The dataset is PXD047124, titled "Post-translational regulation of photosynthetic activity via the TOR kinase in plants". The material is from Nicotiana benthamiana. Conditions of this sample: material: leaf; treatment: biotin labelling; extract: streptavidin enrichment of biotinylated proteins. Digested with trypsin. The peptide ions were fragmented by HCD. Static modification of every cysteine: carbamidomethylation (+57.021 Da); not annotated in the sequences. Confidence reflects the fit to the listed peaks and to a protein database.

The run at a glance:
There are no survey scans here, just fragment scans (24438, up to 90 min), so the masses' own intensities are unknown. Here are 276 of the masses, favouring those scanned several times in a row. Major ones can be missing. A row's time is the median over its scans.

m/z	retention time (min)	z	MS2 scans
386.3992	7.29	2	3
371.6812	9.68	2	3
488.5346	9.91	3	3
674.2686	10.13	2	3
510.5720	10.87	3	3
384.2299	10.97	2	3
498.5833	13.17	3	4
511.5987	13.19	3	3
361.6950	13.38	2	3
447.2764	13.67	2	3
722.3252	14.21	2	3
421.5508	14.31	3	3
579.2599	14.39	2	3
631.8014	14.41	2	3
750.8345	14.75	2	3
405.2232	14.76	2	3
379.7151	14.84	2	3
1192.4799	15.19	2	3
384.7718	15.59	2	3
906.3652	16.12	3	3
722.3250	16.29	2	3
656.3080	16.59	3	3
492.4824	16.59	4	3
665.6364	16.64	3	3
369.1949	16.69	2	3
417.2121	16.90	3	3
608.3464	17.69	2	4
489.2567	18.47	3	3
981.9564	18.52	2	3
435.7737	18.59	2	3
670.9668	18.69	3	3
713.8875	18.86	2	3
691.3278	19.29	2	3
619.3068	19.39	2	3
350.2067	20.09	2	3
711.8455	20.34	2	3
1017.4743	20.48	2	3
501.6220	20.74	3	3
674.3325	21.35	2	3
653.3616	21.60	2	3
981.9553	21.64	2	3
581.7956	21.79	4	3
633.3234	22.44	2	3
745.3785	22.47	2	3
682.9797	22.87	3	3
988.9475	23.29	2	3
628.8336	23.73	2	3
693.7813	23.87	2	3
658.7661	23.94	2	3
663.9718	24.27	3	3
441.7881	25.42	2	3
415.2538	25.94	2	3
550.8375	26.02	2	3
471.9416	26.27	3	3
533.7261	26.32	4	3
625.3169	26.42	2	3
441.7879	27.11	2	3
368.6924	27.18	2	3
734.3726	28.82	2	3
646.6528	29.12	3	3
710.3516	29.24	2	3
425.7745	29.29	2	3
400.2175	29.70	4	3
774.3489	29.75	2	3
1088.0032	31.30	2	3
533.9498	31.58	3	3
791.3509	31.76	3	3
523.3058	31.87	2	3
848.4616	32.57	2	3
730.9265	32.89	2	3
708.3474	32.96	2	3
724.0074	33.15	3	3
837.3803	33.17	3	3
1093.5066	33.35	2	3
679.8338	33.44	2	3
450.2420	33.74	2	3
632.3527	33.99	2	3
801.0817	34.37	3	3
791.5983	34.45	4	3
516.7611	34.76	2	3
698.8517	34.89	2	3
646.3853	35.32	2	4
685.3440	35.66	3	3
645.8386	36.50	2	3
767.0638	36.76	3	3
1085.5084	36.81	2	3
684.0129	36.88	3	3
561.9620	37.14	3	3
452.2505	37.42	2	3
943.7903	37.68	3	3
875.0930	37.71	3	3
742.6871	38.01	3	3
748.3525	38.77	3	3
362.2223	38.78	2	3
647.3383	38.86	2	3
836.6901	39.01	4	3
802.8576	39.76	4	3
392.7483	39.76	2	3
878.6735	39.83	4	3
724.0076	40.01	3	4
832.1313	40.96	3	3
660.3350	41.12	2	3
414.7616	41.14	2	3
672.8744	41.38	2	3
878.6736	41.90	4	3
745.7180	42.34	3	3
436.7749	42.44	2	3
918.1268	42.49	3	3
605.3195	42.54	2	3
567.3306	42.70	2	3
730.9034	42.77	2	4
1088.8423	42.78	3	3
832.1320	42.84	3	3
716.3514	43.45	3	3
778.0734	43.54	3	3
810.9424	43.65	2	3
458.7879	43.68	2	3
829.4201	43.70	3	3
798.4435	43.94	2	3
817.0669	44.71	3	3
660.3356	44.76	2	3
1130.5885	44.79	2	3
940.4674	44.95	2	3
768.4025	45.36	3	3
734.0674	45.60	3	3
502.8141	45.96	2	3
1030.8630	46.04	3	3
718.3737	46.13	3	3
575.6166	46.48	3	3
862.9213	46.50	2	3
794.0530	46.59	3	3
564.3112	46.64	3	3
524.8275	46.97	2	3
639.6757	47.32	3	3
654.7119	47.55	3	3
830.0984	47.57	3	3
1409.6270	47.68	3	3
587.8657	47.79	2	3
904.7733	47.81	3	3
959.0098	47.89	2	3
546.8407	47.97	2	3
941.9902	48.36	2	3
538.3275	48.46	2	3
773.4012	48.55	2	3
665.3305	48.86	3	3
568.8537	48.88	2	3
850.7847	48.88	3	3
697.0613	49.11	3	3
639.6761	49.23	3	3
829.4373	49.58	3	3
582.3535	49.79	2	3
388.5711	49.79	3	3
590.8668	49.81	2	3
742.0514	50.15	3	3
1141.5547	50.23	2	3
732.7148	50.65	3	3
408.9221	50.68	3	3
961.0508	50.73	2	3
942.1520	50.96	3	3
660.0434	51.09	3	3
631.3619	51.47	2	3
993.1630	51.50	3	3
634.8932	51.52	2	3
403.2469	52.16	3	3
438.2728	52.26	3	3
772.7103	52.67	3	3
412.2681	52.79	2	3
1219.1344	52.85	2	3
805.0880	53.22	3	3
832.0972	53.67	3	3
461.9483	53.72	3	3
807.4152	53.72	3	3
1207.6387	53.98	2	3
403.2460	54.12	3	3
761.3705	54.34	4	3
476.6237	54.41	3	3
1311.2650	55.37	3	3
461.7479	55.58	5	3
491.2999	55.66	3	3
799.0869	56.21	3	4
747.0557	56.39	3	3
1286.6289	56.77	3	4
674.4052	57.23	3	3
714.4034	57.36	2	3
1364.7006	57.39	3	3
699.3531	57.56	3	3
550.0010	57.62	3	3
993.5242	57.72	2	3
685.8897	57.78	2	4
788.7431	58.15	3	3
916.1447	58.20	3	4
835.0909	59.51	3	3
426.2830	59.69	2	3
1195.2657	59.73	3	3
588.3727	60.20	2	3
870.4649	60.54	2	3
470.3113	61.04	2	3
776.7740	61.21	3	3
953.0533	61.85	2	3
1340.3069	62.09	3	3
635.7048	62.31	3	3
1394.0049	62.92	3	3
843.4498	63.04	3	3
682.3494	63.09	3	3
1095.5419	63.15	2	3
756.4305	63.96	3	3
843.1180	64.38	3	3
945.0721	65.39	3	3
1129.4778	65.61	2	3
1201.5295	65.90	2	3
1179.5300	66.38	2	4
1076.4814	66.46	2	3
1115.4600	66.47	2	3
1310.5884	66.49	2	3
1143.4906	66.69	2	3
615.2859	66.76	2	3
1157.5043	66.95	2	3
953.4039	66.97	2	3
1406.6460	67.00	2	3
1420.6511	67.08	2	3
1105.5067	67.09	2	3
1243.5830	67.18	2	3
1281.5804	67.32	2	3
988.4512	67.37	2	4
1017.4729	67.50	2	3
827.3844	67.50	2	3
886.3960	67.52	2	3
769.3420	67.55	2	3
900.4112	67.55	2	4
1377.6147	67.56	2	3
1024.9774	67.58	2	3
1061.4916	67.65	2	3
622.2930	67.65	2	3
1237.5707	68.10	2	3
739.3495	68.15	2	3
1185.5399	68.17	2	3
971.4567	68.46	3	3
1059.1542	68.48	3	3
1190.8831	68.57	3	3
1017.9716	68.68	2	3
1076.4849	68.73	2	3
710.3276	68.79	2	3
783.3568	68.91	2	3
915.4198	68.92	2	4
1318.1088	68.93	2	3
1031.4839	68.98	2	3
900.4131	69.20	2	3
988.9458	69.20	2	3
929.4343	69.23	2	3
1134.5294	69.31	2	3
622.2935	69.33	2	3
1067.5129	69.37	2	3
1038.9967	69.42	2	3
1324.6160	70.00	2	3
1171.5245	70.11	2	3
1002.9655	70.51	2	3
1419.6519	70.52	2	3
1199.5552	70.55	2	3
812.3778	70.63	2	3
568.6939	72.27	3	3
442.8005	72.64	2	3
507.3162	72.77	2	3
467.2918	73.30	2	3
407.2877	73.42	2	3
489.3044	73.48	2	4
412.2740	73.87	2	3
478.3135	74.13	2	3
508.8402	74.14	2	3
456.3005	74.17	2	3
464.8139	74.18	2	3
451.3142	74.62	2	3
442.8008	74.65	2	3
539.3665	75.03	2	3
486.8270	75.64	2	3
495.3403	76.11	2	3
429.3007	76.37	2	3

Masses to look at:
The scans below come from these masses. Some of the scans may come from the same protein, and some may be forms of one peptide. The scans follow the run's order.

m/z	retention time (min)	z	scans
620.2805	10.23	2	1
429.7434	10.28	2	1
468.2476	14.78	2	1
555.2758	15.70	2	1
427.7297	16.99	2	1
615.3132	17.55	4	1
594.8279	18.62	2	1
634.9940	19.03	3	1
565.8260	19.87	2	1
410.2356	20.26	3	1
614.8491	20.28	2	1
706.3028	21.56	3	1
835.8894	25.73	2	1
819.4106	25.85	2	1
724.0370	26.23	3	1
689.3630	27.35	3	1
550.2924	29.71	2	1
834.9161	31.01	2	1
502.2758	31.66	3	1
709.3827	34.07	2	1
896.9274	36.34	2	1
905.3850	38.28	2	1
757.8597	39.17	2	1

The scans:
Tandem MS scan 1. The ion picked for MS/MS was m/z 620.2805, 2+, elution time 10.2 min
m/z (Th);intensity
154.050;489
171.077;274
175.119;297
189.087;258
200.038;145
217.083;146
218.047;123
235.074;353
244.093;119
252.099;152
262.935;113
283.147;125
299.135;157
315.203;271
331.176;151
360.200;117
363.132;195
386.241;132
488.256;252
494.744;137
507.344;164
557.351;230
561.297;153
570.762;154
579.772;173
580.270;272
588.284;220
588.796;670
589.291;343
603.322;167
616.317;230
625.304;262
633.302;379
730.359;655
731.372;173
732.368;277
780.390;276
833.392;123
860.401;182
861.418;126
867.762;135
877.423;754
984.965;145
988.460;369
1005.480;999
Peak identities: 175.119: y1 +R | 360.200: y3 +NA | 488.256: y4 +Q | 616.317: y5 +Q | 730.359: y6 +N | 877.423: y7 +F | 1005.480: y8 +Q | 235.074: b2 +SM[Oxidation] | 363.132: b3 +Q | 860.401: y7-NH3 | 988.460: y8-NH3 | 171.077: b2-CH4SO | 299.135: b3-CH4SO | 588.284: prec-CH4SO 2+
Possible identities:
* SM[Oxidation]QFNQQNAR	near certain
From: Epidermal growth factor receptor substrate 15-like 1 (LOC104247590, A0A1U7YCY5, Nicotiana sylvestris)

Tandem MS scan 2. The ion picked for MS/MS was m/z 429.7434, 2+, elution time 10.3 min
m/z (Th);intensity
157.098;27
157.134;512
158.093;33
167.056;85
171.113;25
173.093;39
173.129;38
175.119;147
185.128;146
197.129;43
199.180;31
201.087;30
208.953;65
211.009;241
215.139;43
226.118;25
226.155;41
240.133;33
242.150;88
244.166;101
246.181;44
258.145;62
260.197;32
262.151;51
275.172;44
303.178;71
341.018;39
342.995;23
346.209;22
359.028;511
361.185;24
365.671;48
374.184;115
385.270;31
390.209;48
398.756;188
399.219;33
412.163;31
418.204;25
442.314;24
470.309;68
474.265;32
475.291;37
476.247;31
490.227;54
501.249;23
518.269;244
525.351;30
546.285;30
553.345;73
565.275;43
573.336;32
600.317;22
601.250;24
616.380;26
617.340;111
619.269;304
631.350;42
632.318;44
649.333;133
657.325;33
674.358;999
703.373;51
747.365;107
Peak identities: 175.119: y1 +R | 262.151: y2 +S | 390.209: y3 +Q | 518.269: y4 +Q | 617.340: y5 +V | 674.358: y6 +G | 185.128: b2 +AI | 242.150: b3 +G | 158.093: y1-NH3 | 157.134: a2 | 157.098: int. GV | 171.113: int. IG
Possible identities:
* AIGVQQSR	near certain
From: Cyclin-dependent kinases regulatory subunit (LOC104210678, A0A1U7UYW1, Nicotiana sylvestris)

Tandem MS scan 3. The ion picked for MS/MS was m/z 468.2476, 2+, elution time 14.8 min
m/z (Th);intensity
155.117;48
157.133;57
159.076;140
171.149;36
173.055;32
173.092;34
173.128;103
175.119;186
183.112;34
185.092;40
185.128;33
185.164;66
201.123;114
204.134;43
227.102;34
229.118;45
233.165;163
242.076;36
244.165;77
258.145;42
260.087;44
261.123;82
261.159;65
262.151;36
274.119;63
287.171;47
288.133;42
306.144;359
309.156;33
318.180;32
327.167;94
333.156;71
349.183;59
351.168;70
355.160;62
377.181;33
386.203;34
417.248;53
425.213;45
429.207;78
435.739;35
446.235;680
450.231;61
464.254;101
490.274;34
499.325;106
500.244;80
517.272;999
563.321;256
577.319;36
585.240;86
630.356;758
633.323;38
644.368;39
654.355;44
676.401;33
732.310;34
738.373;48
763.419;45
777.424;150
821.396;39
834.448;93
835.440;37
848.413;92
Peak identities: 175.119: y1 +R | 262.151: y2 +S | 349.183: y3 +S | 446.235: y4 +P | 517.272: y5 +A | 630.356: y6 +I | 777.424: y7 +F | 834.448: y8 +G | 159.076: b2 +TG | 306.144: b3 +F | 429.207: y4-NH3 | 500.244: y5-NH3 | 288.133: b3-H2O | 157.133: int. IA-CO | 185.092: int. PS | 185.128: int. IA | 233.165: int. FI-CO | 261.159: int. FI | 318.180: int. GFI
Possible identities:
* TGFIAPSSR	very likely
From: Cyclic nucleotide-gated ion channel 1-like (LOC104227310, A0A1U7WUD1, Nicotiana sylvestris)

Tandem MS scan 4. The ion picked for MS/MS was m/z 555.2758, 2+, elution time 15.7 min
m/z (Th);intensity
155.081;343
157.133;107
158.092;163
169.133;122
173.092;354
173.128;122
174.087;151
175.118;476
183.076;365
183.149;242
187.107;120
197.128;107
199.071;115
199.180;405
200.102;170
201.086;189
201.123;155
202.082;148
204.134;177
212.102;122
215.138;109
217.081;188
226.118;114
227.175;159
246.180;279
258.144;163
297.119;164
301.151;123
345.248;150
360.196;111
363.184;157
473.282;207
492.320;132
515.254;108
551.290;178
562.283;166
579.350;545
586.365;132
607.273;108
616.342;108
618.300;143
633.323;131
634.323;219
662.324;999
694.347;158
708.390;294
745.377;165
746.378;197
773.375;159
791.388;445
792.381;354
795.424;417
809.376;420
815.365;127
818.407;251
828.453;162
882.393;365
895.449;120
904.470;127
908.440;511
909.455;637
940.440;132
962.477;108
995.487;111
Peak identities: 246.180: y2 +VK | 345.248: y3 +V | 492.320: y4 +F | 579.350: y5 +S | 708.390: y6 +E | 795.424: y7 +S | 909.455: y8 +N | 201.086: b2 +EA | 962.477: y9-H2O | 183.076: b2-H2O | 297.119: b3-H2O | 173.092: a2
Possible identities:
* EANSESFVVK	near certain
From: 2-C-methyl-D-erythritol 4-phosphate cytidylyltransferase, chloroplastic (LOC104250071, A0A1U7YPA5, Nicotiana sylvestris)

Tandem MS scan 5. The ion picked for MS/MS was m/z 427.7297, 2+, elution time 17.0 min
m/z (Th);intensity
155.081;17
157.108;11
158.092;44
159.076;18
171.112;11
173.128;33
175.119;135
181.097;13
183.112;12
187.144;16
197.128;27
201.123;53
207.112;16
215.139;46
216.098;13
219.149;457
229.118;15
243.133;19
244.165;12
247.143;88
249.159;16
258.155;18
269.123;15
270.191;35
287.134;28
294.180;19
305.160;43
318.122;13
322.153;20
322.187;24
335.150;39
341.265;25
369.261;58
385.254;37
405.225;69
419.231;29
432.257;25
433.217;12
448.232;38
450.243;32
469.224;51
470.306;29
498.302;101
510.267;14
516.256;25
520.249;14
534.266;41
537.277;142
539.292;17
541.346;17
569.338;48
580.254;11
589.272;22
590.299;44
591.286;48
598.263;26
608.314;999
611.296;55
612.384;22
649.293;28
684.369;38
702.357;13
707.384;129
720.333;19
Peak identities: 175.119: y1 +R | 322.187: y2 +F | 450.243: y3 +Q | 537.277: y4 +S | 608.314: y5 +A | 707.384: y6 +V | 247.143: b2 +FV | 157.108: y1-H2O | 158.092: y1-NH3 | 305.160: y2-NH3 | 433.217: y3-NH3 | 520.249: y4-NH3 | 590.299: y5-H2O | 591.286: y5-NH3 | 219.149: a2 | 159.076: int. AS | 171.112: int. VA | 216.098: int. SQ | 269.123: int. ASQ-H2O | 287.134: int. ASQ
Possible identities:
* FVASQFR	near certain
From: Cyclic nucleotide-gated ion channel 1-like (LOC104227310, A0A1U7WUD1, Nicotiana sylvestris)

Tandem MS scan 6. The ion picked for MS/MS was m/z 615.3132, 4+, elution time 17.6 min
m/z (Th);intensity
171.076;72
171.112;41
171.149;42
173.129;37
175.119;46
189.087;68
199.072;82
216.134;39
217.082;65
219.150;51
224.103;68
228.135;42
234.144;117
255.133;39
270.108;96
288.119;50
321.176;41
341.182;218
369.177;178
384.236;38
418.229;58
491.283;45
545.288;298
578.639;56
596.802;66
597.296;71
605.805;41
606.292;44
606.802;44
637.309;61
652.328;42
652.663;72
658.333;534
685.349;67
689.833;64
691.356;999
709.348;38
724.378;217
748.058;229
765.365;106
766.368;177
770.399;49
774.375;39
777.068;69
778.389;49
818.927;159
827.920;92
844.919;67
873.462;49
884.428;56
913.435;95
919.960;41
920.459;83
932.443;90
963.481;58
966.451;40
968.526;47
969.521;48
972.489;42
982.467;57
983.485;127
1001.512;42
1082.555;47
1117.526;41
Peak identities: 234.144: y2 +SK | 321.176: y3 +S | 418.229: y4 +P | 545.288: y10 2+ | 689.833: y13 2+ +SSD | 844.919: y16 2+ +PNV | 658.333: y18 3+ +QR | 691.356: y19 3+ +V | 724.378: y20 3+ +V | 748.058: y21 3+ +A | 777.068: y22 3+ +S | 217.082: b2 +ES | 288.119: b3 +A | 216.134: y2-H2O | 1001.512: y9-NH3 | 637.309: y12-H2O 2+ | 199.072: b2-H2O | 270.108: b3-H2O | 369.177: b4-H2O | 189.087: a2 | 171.112: int. AV | 228.135: int. VQ | 384.236: int. VQR
Possible identities:
* ESAVVQRPNVSSDAPRPSYPSSK	near certain
From: Protein SGT1 homolog (SGT1, Q5EEY5, Nicotiana benthamiana)

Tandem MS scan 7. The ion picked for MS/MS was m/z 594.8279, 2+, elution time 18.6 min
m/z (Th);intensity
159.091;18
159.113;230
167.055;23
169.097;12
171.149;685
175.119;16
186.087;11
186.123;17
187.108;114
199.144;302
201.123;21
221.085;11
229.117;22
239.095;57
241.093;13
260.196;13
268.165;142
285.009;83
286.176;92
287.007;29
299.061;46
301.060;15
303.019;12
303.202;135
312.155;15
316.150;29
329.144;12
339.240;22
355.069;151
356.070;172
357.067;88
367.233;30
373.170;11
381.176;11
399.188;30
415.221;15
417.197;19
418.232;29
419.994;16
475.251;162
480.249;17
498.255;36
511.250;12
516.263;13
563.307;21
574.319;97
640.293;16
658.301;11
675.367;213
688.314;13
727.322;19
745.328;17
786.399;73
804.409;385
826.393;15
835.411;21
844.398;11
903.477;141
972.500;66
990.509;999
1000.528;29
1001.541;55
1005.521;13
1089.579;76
Peak identities: 303.202: y3 +GVK | 418.232: y4 +D | 475.251: y5 +G | 574.319: y6 +V | 675.367: y7 +T | 804.409: y8 +E | 903.477: y9 +V | 990.509: y10 +S | 1089.579: y11 +V | 199.144: b2 +VV | 286.176: b3 +S | 786.399: y8-H2O | 972.500: y10-H2O | 268.165: b3-H2O | 367.233: b4-H2O | 171.149: a2 | 159.113: int. VS-CO | 169.097: int. VS-H2O | 187.108: int. VS | 201.123: int. TV | 229.117: int. VE | 316.150: int. SVE | 329.144: int. VGDG | 373.170: int. TVGD | 415.221: int. VSVE | 417.197: int. SVET
Possible identities:
* VVSVETVGDGVK	near certain
From: Dihydrolipoyl dehydrogenase (LOC104240233, A0A1U7XQY7, Nicotiana sylvestris)

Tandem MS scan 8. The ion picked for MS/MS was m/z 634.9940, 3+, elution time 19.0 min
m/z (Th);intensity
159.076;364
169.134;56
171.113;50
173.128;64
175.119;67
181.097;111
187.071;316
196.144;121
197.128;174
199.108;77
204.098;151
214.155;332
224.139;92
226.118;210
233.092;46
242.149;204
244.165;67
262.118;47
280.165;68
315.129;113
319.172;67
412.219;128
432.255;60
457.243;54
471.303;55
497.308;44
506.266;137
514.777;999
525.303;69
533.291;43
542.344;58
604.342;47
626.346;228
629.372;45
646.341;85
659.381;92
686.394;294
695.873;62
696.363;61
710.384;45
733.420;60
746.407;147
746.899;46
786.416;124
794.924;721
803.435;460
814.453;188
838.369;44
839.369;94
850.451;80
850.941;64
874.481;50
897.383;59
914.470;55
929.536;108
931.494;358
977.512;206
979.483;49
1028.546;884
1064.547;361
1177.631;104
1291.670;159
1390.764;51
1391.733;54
Peak identities: 244.165: y2 +PK | 471.303: y4 +AR | 542.344: y5 +A | 629.372: y6 +S | 686.394: y7 +G | 814.453: y8 +Q | 977.512: y9 +Y | 1064.547: y10 +S | 1177.631: y11 +L | 1291.670: y12 +N | 646.341: y12 2+ | 695.873: y13 2+ +V | 794.924: y15 2+ +PT | 187.071: b2 +DA | 315.129: b3 +Q | 786.416: y15-NH3 2+ | 159.076: a2 | 412.219: int. PTVN | 525.303: int. PTVNL
Possible identities:
* DAQPTVNLSYQGSAARPK	near certain
From: Protein SGT1 homolog (SGT1, Q5EEY5, Nicotiana benthamiana)

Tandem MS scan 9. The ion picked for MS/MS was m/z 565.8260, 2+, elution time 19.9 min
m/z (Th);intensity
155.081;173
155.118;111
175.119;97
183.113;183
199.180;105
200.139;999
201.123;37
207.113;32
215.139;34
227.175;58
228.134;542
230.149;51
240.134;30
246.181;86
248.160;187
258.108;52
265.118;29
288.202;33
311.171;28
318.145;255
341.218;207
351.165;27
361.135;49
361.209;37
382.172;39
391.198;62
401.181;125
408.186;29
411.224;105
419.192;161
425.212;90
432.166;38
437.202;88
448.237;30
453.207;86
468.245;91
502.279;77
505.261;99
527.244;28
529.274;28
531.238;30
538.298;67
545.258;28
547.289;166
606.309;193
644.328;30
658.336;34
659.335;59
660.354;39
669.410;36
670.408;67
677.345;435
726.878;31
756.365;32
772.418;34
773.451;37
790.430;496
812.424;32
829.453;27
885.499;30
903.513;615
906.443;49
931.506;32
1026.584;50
Peak identities: 246.181: y2 +VK | 361.209: y3 +D | 448.237: y4 +S | 505.261: y5 +G | 606.309: y6 +T | 677.345: y7 +A | 790.430: y8 +I | 903.513: y9 +I | 228.134: b2 +NI | 341.218: b3 +I | 659.335: y7-H2O | 772.418: y8-H2O | 885.499: y9-H2O | 200.139: a2 | 199.180: int. II-CO | 227.175: int. II | 361.135: int. TGSD
Possible identities:
* NIIIATGSDVK	near certain
From: Dihydrolipoyl dehydrogenase (LOC104240233, A0A1U7XQY7, Nicotiana sylvestris)

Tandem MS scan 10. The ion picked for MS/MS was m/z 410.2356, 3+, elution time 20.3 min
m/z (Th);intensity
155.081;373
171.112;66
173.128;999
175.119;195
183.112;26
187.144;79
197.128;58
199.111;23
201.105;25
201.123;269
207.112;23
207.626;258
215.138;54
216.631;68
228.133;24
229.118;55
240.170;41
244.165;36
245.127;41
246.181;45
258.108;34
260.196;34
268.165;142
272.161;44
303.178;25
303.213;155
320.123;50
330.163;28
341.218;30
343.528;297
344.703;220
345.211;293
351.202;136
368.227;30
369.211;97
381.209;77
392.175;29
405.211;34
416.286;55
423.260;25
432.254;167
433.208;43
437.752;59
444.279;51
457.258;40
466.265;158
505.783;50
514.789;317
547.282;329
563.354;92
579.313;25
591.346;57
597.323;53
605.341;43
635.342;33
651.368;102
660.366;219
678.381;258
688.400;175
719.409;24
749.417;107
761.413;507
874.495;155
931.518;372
Peak identities: 175.119: y1 +R | 303.213: y2 +K | 432.254: y3 +E | 216.631: y3 2+ | 547.282: y4 +D | 660.366: y5 +I | 761.413: y6 +T | 381.209: y6 2+ | 874.495: y7 +I | 437.752: y7 2+ | 931.518: y8 +G | 466.265: y8 2+ | 514.789: y9 2+ +P | 343.528: y9 3+ | 201.123: b2 +SL | 207.626: y3-H2O 2+ | 457.258: y8-H2O 2+ | 505.783: y9-H2O 2+ | 183.112: b2-H2O | 173.128: a2 | 155.081: int. PG | 171.112: int. GI | 187.144: int. IT-CO | 197.128: int. IT-H2O | 215.138: int. IT | 229.118: int. ID | 268.165: int. LPG | 272.161: int. GIT | 330.163: int. TID | 369.211: int. PGIT | 597.323: int. PGITID
Possible identities:
* SLPGITIDEKR	toss-up
* SLPGLTIDEKR	toss-up
The sequence fits with Ile and with Leu.
From: Dihydrolipoyl dehydrogenase (LOC104240233, A0A1U7XQY7, Nicotiana sylvestris)

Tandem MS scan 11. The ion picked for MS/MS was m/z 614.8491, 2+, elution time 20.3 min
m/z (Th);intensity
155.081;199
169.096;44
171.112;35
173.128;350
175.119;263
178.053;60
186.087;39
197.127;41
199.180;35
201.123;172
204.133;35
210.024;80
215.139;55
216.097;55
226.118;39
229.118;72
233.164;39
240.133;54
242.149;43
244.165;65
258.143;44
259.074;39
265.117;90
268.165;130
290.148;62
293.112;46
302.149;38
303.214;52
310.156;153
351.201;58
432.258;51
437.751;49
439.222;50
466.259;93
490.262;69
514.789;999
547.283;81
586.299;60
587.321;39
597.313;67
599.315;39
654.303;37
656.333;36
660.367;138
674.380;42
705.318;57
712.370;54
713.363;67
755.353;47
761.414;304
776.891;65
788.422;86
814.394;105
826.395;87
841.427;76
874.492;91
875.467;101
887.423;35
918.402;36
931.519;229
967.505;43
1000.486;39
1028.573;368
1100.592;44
Peak identities: 175.119: y1 +R | 303.214: y2 +K | 432.258: y3 +E | 547.283: y4 +D | 660.367: y5 +I | 761.414: y6 +T | 874.492: y7 +I | 437.751: y7 2+ | 931.519: y8 +G | 466.259: y8 2+ | 1028.573: y9 +P | 514.789: y9 2+ | 201.123: b2 +SL | 173.128: a2 | 155.081: int. PG | 171.112: int. GI | 197.127: int. IT-H2O | 215.139: int. IT | 229.118: int. ID | 240.133: int. EK-H2O | 258.143: int. EK | 268.165: int. LPG
Possible identities:
* SLPGITIDEKR	toss-up
* SLPGLTIDEKR	toss-up
The sequence fits with Ile and with Leu.
From: Dihydrolipoyl dehydrogenase (LOC104240233, A0A1U7XQY7, Nicotiana sylvestris)

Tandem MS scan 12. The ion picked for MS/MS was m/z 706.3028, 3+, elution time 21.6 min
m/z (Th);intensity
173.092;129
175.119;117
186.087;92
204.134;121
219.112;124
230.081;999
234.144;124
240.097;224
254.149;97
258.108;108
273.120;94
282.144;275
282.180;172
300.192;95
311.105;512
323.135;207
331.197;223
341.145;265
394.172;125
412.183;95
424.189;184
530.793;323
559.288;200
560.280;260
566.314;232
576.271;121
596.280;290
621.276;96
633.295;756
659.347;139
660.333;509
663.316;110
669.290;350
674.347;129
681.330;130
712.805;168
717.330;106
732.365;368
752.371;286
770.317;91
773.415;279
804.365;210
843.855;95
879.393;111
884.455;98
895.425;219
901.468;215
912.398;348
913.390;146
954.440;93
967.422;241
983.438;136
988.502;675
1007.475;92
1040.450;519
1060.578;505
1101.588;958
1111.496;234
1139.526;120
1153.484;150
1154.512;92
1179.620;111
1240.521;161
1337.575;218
Peak identities: 204.134: y2 +GK | 717.330: y6 | 804.365: y7 +S | 967.422: y8 +Y | 1153.484: y10 +GE | 1240.521: y11 +S | 1337.575: y12 +P | 669.290: y12 2+ | 712.805: y13 2+ +S | 770.317: y14 2+ +D | 843.855: y15 2+ +F | 258.108: b2 +EQ | 394.172: y7-NH3 2+ | 240.097: b2-H2O | 341.145: b3-H2O | 412.183: b4-H2O
Possible identities:
* EQTAFDSPSGEYSDNHFGK selected as M+1	near certain
From: Epidermal growth factor receptor substrate 15-like 1 (LOC104247590, A0A1U7YCY5, Nicotiana sylvestris)

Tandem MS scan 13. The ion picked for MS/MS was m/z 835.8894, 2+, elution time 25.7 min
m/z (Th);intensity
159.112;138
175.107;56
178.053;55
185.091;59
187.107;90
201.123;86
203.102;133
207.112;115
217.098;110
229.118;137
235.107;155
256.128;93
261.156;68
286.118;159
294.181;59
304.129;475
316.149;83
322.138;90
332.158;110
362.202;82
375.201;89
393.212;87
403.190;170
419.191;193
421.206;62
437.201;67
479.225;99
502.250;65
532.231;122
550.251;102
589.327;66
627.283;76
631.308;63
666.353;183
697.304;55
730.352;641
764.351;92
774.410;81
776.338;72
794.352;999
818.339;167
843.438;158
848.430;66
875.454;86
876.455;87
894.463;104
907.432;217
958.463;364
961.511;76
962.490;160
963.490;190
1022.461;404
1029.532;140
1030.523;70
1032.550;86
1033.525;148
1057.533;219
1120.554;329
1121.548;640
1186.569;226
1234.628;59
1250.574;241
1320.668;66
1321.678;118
Peak identities: 479.225: y4 | 697.304: y6 +AM[Oxidation] | 794.352: y7 +P | 907.432: y8 +L | 1022.461: y9 +D | 1121.548: y10 +V | 1250.574: y11 +E | 235.107: b2 +FS | 322.138: b3 +S | 421.206: b4 +V | 550.251: b5 +E | 764.351: b7 +VD | 730.352: y7-CH4SO | 843.438: y8-CH4SO | 958.463: y9-CH4SO | 1057.533: y10-CH4SO | 1186.569: y11-CH4SO | 217.098: b2-H2O | 304.129: b3-H2O | 403.190: b4-H2O | 532.231: b5-H2O | 631.308: b6-H2O | 207.112: a2 | 393.212: a4 | 159.112: int. SV-CO | 187.107: int. SV | 201.123: int. VE-CO | 229.118: int. VE | 316.149: int. SVE
Possible identities:
* FSSVEVDLPAM[Oxidation]M[Oxidation]GQK	near certain
From: Dihydrolipoyl dehydrogenase (LOC104240233, A0A1U7XQY7, Nicotiana sylvestris)

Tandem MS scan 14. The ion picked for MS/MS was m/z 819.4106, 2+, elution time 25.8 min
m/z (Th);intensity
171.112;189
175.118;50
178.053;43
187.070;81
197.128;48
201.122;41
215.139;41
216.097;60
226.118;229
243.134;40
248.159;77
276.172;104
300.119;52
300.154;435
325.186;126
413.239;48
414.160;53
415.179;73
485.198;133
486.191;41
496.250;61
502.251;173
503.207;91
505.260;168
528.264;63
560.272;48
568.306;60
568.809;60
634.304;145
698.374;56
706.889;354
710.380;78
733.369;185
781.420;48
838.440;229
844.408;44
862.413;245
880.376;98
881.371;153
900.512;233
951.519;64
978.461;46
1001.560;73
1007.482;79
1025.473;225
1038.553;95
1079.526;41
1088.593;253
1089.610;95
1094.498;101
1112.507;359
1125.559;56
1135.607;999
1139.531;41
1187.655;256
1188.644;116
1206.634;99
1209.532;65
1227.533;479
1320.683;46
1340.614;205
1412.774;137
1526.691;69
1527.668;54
Peak identities: 175.118: y1 +R | 496.250: y4 +YAS | 710.380: y6 +TI | 781.420: y7 +A | 838.440: y8 +G | 951.519: y9 +L | 1038.553: y10 +S | 1135.607: y11 +P | 568.306: y11 2+ | 1206.634: y12 +A | 1320.683: y13 +N | 503.207: b5 | 300.119: b3-H2O | 414.160: b4-H2O | 485.198: b5-H2O | 568.809: y11 2+ 13C
Possible identities:
* ESTNAPSLGATIYASR	near certain
From: Cyclic nucleotide-gated ion channel 1-like (LOC104227310, A0A1U7WUD1, Nicotiana sylvestris)
Another precursor seems to contribute: LGELDSYEVEGAETK (2+), giving 171.112: b2 | 248.159: y2 | 300.154: b3 | 413.239: b4 | 505.260: y5 | 528.264: b5 | 634.304: y6 | 733.369: y7 | 862.413: y8 | 1025.473: y9 | 1112.507: y10 | 1227.533: y11 | 1340.614: y12

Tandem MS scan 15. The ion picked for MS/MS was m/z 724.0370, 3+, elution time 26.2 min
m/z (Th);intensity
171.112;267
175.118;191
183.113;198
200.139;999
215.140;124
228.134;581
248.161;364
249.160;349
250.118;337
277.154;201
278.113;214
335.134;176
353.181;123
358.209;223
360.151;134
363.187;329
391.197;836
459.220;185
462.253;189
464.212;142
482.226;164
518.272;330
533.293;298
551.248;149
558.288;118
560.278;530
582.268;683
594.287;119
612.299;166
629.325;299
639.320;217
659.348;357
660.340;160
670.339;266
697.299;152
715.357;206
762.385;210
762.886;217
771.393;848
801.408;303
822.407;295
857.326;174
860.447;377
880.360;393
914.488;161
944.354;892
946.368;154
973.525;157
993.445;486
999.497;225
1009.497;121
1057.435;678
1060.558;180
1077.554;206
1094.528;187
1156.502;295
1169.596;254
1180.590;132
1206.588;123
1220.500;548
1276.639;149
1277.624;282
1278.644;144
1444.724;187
Peak identities: 248.161: y2 +TK | 363.187: y3 +D | 462.253: y4 +V | 533.293: y5 +A | 860.447: y8 +NNV | 973.525: y9 +L | 1060.558: y10 +S | 1276.639: y12 +SE | 1444.724: y14 +PA | 771.393: y15 2+ +P | 360.151: b4 | 459.220: b5 +V | 558.288: b6 +V | 629.325: b7 +A | 762.385: y15-H2O 2+ | 762.886: y15-NH3 2+ | 612.299: b7-NH3 | 353.181: int. PPAS | 482.226: int. PPASE
Possible identities:
* TSGNVVAPPASESLNNVAVDTK	near certain
From: a variant or close relative of Protein SGT1 homolog (SGT1, Q5EEY5, Nicotiana benthamiana)

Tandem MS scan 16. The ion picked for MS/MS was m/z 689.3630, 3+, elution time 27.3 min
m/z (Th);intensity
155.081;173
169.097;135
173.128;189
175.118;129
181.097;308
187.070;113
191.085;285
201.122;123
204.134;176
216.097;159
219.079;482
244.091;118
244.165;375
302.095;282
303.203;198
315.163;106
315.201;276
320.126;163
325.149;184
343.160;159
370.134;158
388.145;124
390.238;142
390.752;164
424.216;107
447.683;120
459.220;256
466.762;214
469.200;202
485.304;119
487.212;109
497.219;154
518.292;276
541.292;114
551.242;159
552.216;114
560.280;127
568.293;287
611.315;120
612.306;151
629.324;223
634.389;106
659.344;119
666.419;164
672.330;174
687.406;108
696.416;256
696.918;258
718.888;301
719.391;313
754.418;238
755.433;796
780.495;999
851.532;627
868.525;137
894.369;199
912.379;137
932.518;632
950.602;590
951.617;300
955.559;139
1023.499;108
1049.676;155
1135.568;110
Peak identities: 244.165: y2 +PK | 315.201: y3 +A | 485.304: y5 +AV | 755.433: y8 +GNV | 868.525: y9 +L | 955.559: y10 +S | 718.888: y15 2+ | 754.418: y16 2+ +A | 459.220: b5 | 629.324: b7 +VA | 611.315: b7-H2O | 612.306: b7-NH3 | 719.391: y15 2+ 13C
Possible identities:
* TSGNVVAPPASESLGNVAVAPK selected as M+1	very likely
From: Protein SGT1 homolog (SGT1, Q5EEY5, Nicotiana benthamiana)

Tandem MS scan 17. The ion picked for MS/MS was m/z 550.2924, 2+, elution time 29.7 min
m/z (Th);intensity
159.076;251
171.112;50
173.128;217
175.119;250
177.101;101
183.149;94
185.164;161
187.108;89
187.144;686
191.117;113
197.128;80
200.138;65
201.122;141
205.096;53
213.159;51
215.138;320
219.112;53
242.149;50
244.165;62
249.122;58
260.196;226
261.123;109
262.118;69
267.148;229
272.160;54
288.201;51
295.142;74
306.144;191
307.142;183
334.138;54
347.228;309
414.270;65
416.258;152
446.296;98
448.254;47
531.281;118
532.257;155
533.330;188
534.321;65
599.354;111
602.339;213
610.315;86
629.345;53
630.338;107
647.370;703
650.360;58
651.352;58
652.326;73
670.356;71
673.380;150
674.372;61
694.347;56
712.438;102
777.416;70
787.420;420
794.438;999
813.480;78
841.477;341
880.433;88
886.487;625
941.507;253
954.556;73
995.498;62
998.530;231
Peak identities: 260.196: y2 +LK | 347.228: y3 +S | 446.296: y4 +V | 533.330: y5 +S | 647.370: y6 +N | 794.438: y7 +F | 941.507: y8 +F | 998.530: y9 +G | 159.076: b2 +TG | 306.144: b3 +F | 630.338: y6-NH3 | 777.416: y7-NH3
Possible identities:
* TGFFNSVSLK	near certain
From: Cyclic nucleotide-gated ion channel 1-like (LOC104227310, A0A1U7WUD1, Nicotiana sylvestris)

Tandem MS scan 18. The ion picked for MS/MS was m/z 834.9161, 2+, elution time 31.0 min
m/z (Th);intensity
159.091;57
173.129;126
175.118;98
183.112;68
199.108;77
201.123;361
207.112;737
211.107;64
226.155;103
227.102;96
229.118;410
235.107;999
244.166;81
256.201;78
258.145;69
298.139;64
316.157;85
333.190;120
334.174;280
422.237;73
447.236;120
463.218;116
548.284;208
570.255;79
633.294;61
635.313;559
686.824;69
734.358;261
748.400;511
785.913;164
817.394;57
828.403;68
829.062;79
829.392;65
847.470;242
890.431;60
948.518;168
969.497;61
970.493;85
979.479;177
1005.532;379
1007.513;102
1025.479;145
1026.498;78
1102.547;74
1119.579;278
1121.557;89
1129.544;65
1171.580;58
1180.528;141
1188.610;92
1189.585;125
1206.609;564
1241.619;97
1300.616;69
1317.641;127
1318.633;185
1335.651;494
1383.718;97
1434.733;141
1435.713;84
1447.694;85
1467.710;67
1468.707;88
Peak identities: 333.190: y2 +WK | 447.236: y3 +N | 548.284: y4 +T | 635.313: y5 +S | 748.400: y6 +L | 847.470: y7 +V | 948.518: y8 +T | 1005.532: y9 +G | 1119.579: y10 +N | 1206.609: y11 +S | 1335.651: y12 +E | 1434.733: y13 +V | 235.107: b2 +SF | 334.174: b3 +V | 463.218: b4 +E | 1121.557: b11 | 1102.547: y10-NH3 | 1188.610: y11-H2O | 1189.585: y11-NH3 | 1317.641: y12-H2O | 1318.633: b13-H2O | 207.112: a2 | 173.129: int. TV-CO | 183.112: int. TV-H2O | 201.123: int. TV | 211.107: int. VE-H2O | 229.118: int. VE | 258.145: int. GTV | 159.091: immonium W
Possible identities:
* SFVESNGTVLSTNWK	near certain
From: Protein SGT1 homolog (SGT1, Q5EEY5, Nicotiana benthamiana)

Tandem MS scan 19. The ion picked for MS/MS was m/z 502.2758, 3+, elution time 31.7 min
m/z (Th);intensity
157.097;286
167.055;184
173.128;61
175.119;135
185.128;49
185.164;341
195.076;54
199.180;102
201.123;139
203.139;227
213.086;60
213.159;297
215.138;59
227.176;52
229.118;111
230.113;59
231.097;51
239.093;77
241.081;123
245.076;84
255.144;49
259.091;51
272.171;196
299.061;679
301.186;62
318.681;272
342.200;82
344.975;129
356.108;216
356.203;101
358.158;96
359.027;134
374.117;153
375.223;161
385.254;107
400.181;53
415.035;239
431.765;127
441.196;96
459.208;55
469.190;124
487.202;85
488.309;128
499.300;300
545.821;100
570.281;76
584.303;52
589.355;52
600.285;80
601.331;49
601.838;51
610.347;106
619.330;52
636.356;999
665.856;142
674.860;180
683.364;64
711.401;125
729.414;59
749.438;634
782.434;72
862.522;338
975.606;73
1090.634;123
Peak identities: 175.119: y1 +R | 272.171: y2 +P | 385.254: y3 +L | 499.300: y4 +N | 636.356: y5 +H | 318.681: y5 2+ | 749.438: y6 +I | 375.223: y6 2+ | 862.522: y7 +L | 431.765: y7 2+ | 975.606: y8 +L | 488.309: y8 2+ | 1090.634: y9 +D | 545.821: y9 2+ | 610.347: y10 2+ +E | 674.860: y11 2+ +E | 157.097: b2 +GV | 665.856: b12 2+ | 255.144: y2-NH3 | 619.330: y5-NH3 | 601.331: y10-H2O 2+ | 199.180: int. LL-CO | 201.123: int. VE-CO | 227.176: int. LL | 229.118: int. VE | 231.097: int. EE-CO | 241.081: int. EE-H2O | 245.076: int. ED | 259.091: int. EE | 342.200: int. DLL | 356.108: int. EED-H2O | 358.158: int. VEE | 374.117: int. EED | 487.202: int. EEDL | 601.838: y10-H2O 2+ 13C
Possible identities:
* GVEEDLLIHNLPR	near certain
From: Cyclic nucleotide-gated ion channel 1-like (LOC104227310, A0A1U7WUD1, Nicotiana sylvestris)

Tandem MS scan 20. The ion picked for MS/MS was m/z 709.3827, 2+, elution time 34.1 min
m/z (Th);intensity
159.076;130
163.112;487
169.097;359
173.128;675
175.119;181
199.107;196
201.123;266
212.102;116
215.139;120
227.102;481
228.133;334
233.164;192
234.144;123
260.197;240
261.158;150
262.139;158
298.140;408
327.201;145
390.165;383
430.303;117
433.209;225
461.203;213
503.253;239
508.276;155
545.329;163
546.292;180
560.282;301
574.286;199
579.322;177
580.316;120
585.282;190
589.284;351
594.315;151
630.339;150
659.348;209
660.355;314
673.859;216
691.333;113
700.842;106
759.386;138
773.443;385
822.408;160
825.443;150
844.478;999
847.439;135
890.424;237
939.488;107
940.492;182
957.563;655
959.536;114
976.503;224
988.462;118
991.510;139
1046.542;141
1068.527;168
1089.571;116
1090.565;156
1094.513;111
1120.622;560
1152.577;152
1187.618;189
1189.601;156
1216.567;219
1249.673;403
Peak identities: 260.197: y2 +IK | 430.303: y4 +AV | 545.329: y5 +D | 660.355: y6 +D | 773.443: y7 +L | 844.478: y8 +A | 957.563: y9 +L | 1120.622: y10 +Y | 1249.673: y11 +E | 673.859: y12 2+ +P | 169.097: b2 +AP | 298.140: b3 +E | 461.203: b4 +Y | 574.286: b5 +L | 988.462: b9 | 433.209: a4 | 546.292: a5 | 390.165: int. PEY | 503.253: int. PEYL
Possible identities:
* APEYLALDDAVIK	near certain
From: a variant or close relative of Protein DJ-1 homolog D (LOC104230336, A0A1U7X3H2, Nicotiana sylvestris)

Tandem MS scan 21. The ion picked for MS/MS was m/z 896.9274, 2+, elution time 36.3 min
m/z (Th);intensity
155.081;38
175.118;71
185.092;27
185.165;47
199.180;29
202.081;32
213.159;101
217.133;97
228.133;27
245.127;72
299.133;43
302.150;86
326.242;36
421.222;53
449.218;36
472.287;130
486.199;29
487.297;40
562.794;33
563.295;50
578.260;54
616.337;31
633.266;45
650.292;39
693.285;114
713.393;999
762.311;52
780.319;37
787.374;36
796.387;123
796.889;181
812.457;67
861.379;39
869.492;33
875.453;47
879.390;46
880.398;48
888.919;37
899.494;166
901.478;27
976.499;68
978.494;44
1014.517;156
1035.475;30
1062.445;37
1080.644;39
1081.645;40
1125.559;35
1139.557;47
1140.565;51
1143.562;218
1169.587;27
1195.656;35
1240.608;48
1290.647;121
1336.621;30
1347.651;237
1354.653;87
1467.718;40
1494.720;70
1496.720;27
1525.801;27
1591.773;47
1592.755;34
Peak identities: 175.118: y1 +R | 472.287: y4 +PLS | 616.337: y6 +GS | 713.393: y7 +P | 812.457: y8 +V | 899.494: y9 +S | 1014.517: y10 +D | 1143.562: y11 +E | 1347.651: y13 +GF | 1494.720: y14 +F | 1591.773: y15 +P | 796.387: y15 2+ | 202.081: b2 +NS | 299.133: b3 +P | 650.292: b6 +FGF | 245.127: y2-NH3 | 1125.559: y11-H2O | 486.199: b5-NH3 | 633.266: b6-NH3 | 762.311: b7-NH3 | 1062.445: b10-H2O | 155.081: int. PG | 185.092: int. SP | 302.150: int. PFG | 449.218: int. PFGF | 578.260: int. PFGFE | 693.285: int. PFGFED | 796.889: y15 2+ 13C
Possible identities:
* NSPFGFEDSVPGSPLSR	near certain
From: Epidermal growth factor receptor substrate 15-like 1 (LOC104247590, A0A1U7YCY5, Nicotiana sylvestris)

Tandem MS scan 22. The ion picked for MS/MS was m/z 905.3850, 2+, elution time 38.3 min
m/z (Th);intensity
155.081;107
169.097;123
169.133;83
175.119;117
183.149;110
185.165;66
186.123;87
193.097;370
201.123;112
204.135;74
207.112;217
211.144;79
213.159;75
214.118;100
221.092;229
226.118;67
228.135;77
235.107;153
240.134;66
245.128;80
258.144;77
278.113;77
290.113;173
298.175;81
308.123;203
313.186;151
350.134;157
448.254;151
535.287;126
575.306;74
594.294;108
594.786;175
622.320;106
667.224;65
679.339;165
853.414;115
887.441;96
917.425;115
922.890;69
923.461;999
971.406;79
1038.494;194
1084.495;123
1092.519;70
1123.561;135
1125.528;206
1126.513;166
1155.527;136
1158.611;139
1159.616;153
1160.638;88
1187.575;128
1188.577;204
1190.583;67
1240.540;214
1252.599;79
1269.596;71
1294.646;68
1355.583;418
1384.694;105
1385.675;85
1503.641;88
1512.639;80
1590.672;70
Peak identities: 448.254: y4 | 535.287: y5 +S | 622.320: y6 +S | 679.339: y7 +G | 923.461: y9 +PF | 1038.494: y10 +D | 1125.528: y11 +S | 1240.540: y12 +D | 1355.583: y13 +D | 221.092: b2 +GY | 308.123: b3 +S | 290.113: b3-H2O | 667.224: b6-H2O | 193.097: a2 | 155.081: int. GP | 207.112: int. SF-CO | 235.107: int. SF | 245.128: int. PF | 350.134: int. SFD
Possible identities:
* GYSFDDSDPFGSSGPFK	near certain
From: Epidermal growth factor receptor substrate 15-like 1 (LOC104247590, A0A1U7YCY5, Nicotiana sylvestris)

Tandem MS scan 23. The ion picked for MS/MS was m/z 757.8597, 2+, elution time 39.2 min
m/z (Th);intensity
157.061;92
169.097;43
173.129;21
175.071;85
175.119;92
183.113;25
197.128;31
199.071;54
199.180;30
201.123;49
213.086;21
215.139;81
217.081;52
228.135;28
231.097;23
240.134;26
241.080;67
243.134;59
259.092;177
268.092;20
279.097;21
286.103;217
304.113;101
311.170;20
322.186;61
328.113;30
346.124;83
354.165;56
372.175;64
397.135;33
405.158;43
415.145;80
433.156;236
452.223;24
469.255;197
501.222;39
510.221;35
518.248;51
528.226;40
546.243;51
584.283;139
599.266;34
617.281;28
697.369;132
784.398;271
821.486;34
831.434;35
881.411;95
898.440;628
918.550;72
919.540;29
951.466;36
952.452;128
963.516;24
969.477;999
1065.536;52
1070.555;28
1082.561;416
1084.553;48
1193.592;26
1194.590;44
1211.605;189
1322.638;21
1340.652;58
Peak identities: 175.119: y1 +R | 322.186: y2 +F | 469.255: y3 +F | 584.283: y4 +D | 697.369: y5 +L | 784.398: y6 +S | 898.440: y7 +N | 969.477: y8 +A | 1082.561: y9 +L | 1211.605: y10 +E | 1340.652: y11 +E | 175.071: b2 +SS | 304.113: b3 +E | 433.156: b4 +E | 546.243: b5 +L | 617.281: b6 +A | 881.411: y7-NH3 | 951.466: y8-H2O | 952.452: y8-NH3 | 1065.536: y9-NH3 | 1193.592: y10-H2O | 1322.638: y11-H2O | 157.061: b2-H2O | 286.103: b3-H2O | 415.145: b4-H2O | 528.226: b5-H2O | 599.266: b6-H2O | 405.158: a4 | 518.248: a5 | 173.129: int. SL-CO | 183.113: int. SL-H2O | 199.071: int. SE-H2O | 201.123: int. SL | 215.139: int. EL-CO | 217.081: int. SE | 231.097: int. EE-CO | 241.080: int. EE-H2O | 243.134: int. EL | 259.092: int. EE | 328.113: int. SEE-H2O | 346.124: int. SEE | 354.165: int. EEL-H2O | 372.175: int. EEL
Possible identities:
* SSEELANSLDFFR	near certain
From: Chalcone--flavanone isomerase (CHI, Q33DL3, Nicotiana tabacum)

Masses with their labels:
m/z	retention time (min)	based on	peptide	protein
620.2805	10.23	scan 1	SM[Oxidation]QFNQQNAR	Epidermal growth factor receptor substrate 15-like 1 (A0A1U7YCY5)
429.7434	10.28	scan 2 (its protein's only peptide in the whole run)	AIGVQQSR	Cyclin-dependent kinases regulatory subunit (A0A1U7UYW1) (rests on one peptide)
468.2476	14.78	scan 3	TGFIAPSSR	Cyclic nucleotide-gated ion channel 1-like (A0A1U7WUD1)
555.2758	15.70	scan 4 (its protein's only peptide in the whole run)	EANSESFVVK	2-C-methyl-D-erythritol 4-phosphate cytidylyltransferase, chloroplastic (A0A1U7YPA5) (rests on one peptide)
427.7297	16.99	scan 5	FVASQFR	Cyclic nucleotide-gated ion channel 1-like (A0A1U7WUD1)
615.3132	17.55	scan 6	ESAVVQRPNVSSDAPRPSYPSSK	SGT1
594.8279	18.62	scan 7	VVSVETVGDGVK	Dihydrolipoyl dehydrogenase (A0A1U7XQY7)
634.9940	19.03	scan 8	DAQPTVNLSYQGSAARPK	SGT1
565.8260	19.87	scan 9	NIIIATGSDVK	Dihydrolipoyl dehydrogenase (A0A1U7XQY7)
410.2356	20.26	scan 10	SLPGITIDEKR (I or L uncertain)	Dihydrolipoyl dehydrogenase (A0A1U7XQY7)
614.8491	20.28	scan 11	SLPGITIDEKR (I or L uncertain)	Dihydrolipoyl dehydrogenase (A0A1U7XQY7)
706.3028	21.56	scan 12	EQTAFDSPSGEYSDNHFGK selected as M+1	Epidermal growth factor receptor substrate 15-like 1 (A0A1U7YCY5)
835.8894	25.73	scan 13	FSSVEVDLPAM[Oxidation]M[Oxidation]GQK	Dihydrolipoyl dehydrogenase (A0A1U7XQY7)
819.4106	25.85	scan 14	ESTNAPSLGATIYASR	Cyclic nucleotide-gated ion channel 1-like (A0A1U7WUD1)
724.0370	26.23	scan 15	TSGNVVAPPASESLNNVAVDTK	a variant or close relative of SGT1
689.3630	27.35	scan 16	TSGNVVAPPASESLGNVAVAPK selected as M+1	SGT1
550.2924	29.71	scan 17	TGFFNSVSLK	Cyclic nucleotide-gated ion channel 1-like (A0A1U7WUD1)
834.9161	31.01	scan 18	SFVESNGTVLSTNWK	SGT1
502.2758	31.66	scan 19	GVEEDLLIHNLPR	Cyclic nucleotide-gated ion channel 1-like (A0A1U7WUD1)
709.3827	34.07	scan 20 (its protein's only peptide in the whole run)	APEYLALDDAVIK	a variant or close relative of Protein DJ-1 homolog D (A0A1U7X3H2) (rests on one peptide)
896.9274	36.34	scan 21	NSPFGFEDSVPGSPLSR	Epidermal growth factor receptor substrate 15-like 1 (A0A1U7YCY5)
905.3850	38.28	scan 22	GYSFDDSDPFGSSGPFK	Epidermal growth factor receptor substrate 15-like 1 (A0A1U7YCY5)
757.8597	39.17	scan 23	SSEELANSLDFFR	CHI

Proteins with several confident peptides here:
- Scans 1, 12, 21 and 22: 4 peptides of Epidermal growth factor receptor substrate 15-like 1 (LOC104247590, A0A1U7YCY5, Nicotiana sylvestris). These scans cover residues 510-519, 792-810, 881-897 and 953-969 of its 987 residues.
- Scans 3, 5, 14, 17 and 19: 5 peptides of Cyclic nucleotide-gated ion channel 1-like (LOC104227310, A0A1U7WUD1, Nicotiana sylvestris). These scans cover residues 161-169, 461-473, 548-557, 604-610 and 666-681 of its 722 residues.
- Scans 6, 8, 15, 16 and 18: 5 peptides of Protein SGT1 homolog (SGT1, Q5EEY5, Nicotiana benthamiana) or of its close relatives.
- Scans 7, 9, 10, 11 and 13: 4 peptides of Dihydrolipoyl dehydrogenase (LOC104240233, A0A1U7XQY7, Nicotiana sylvestris). These scans cover residues 111-125, 176-197 and 275-286 of its 504 residues.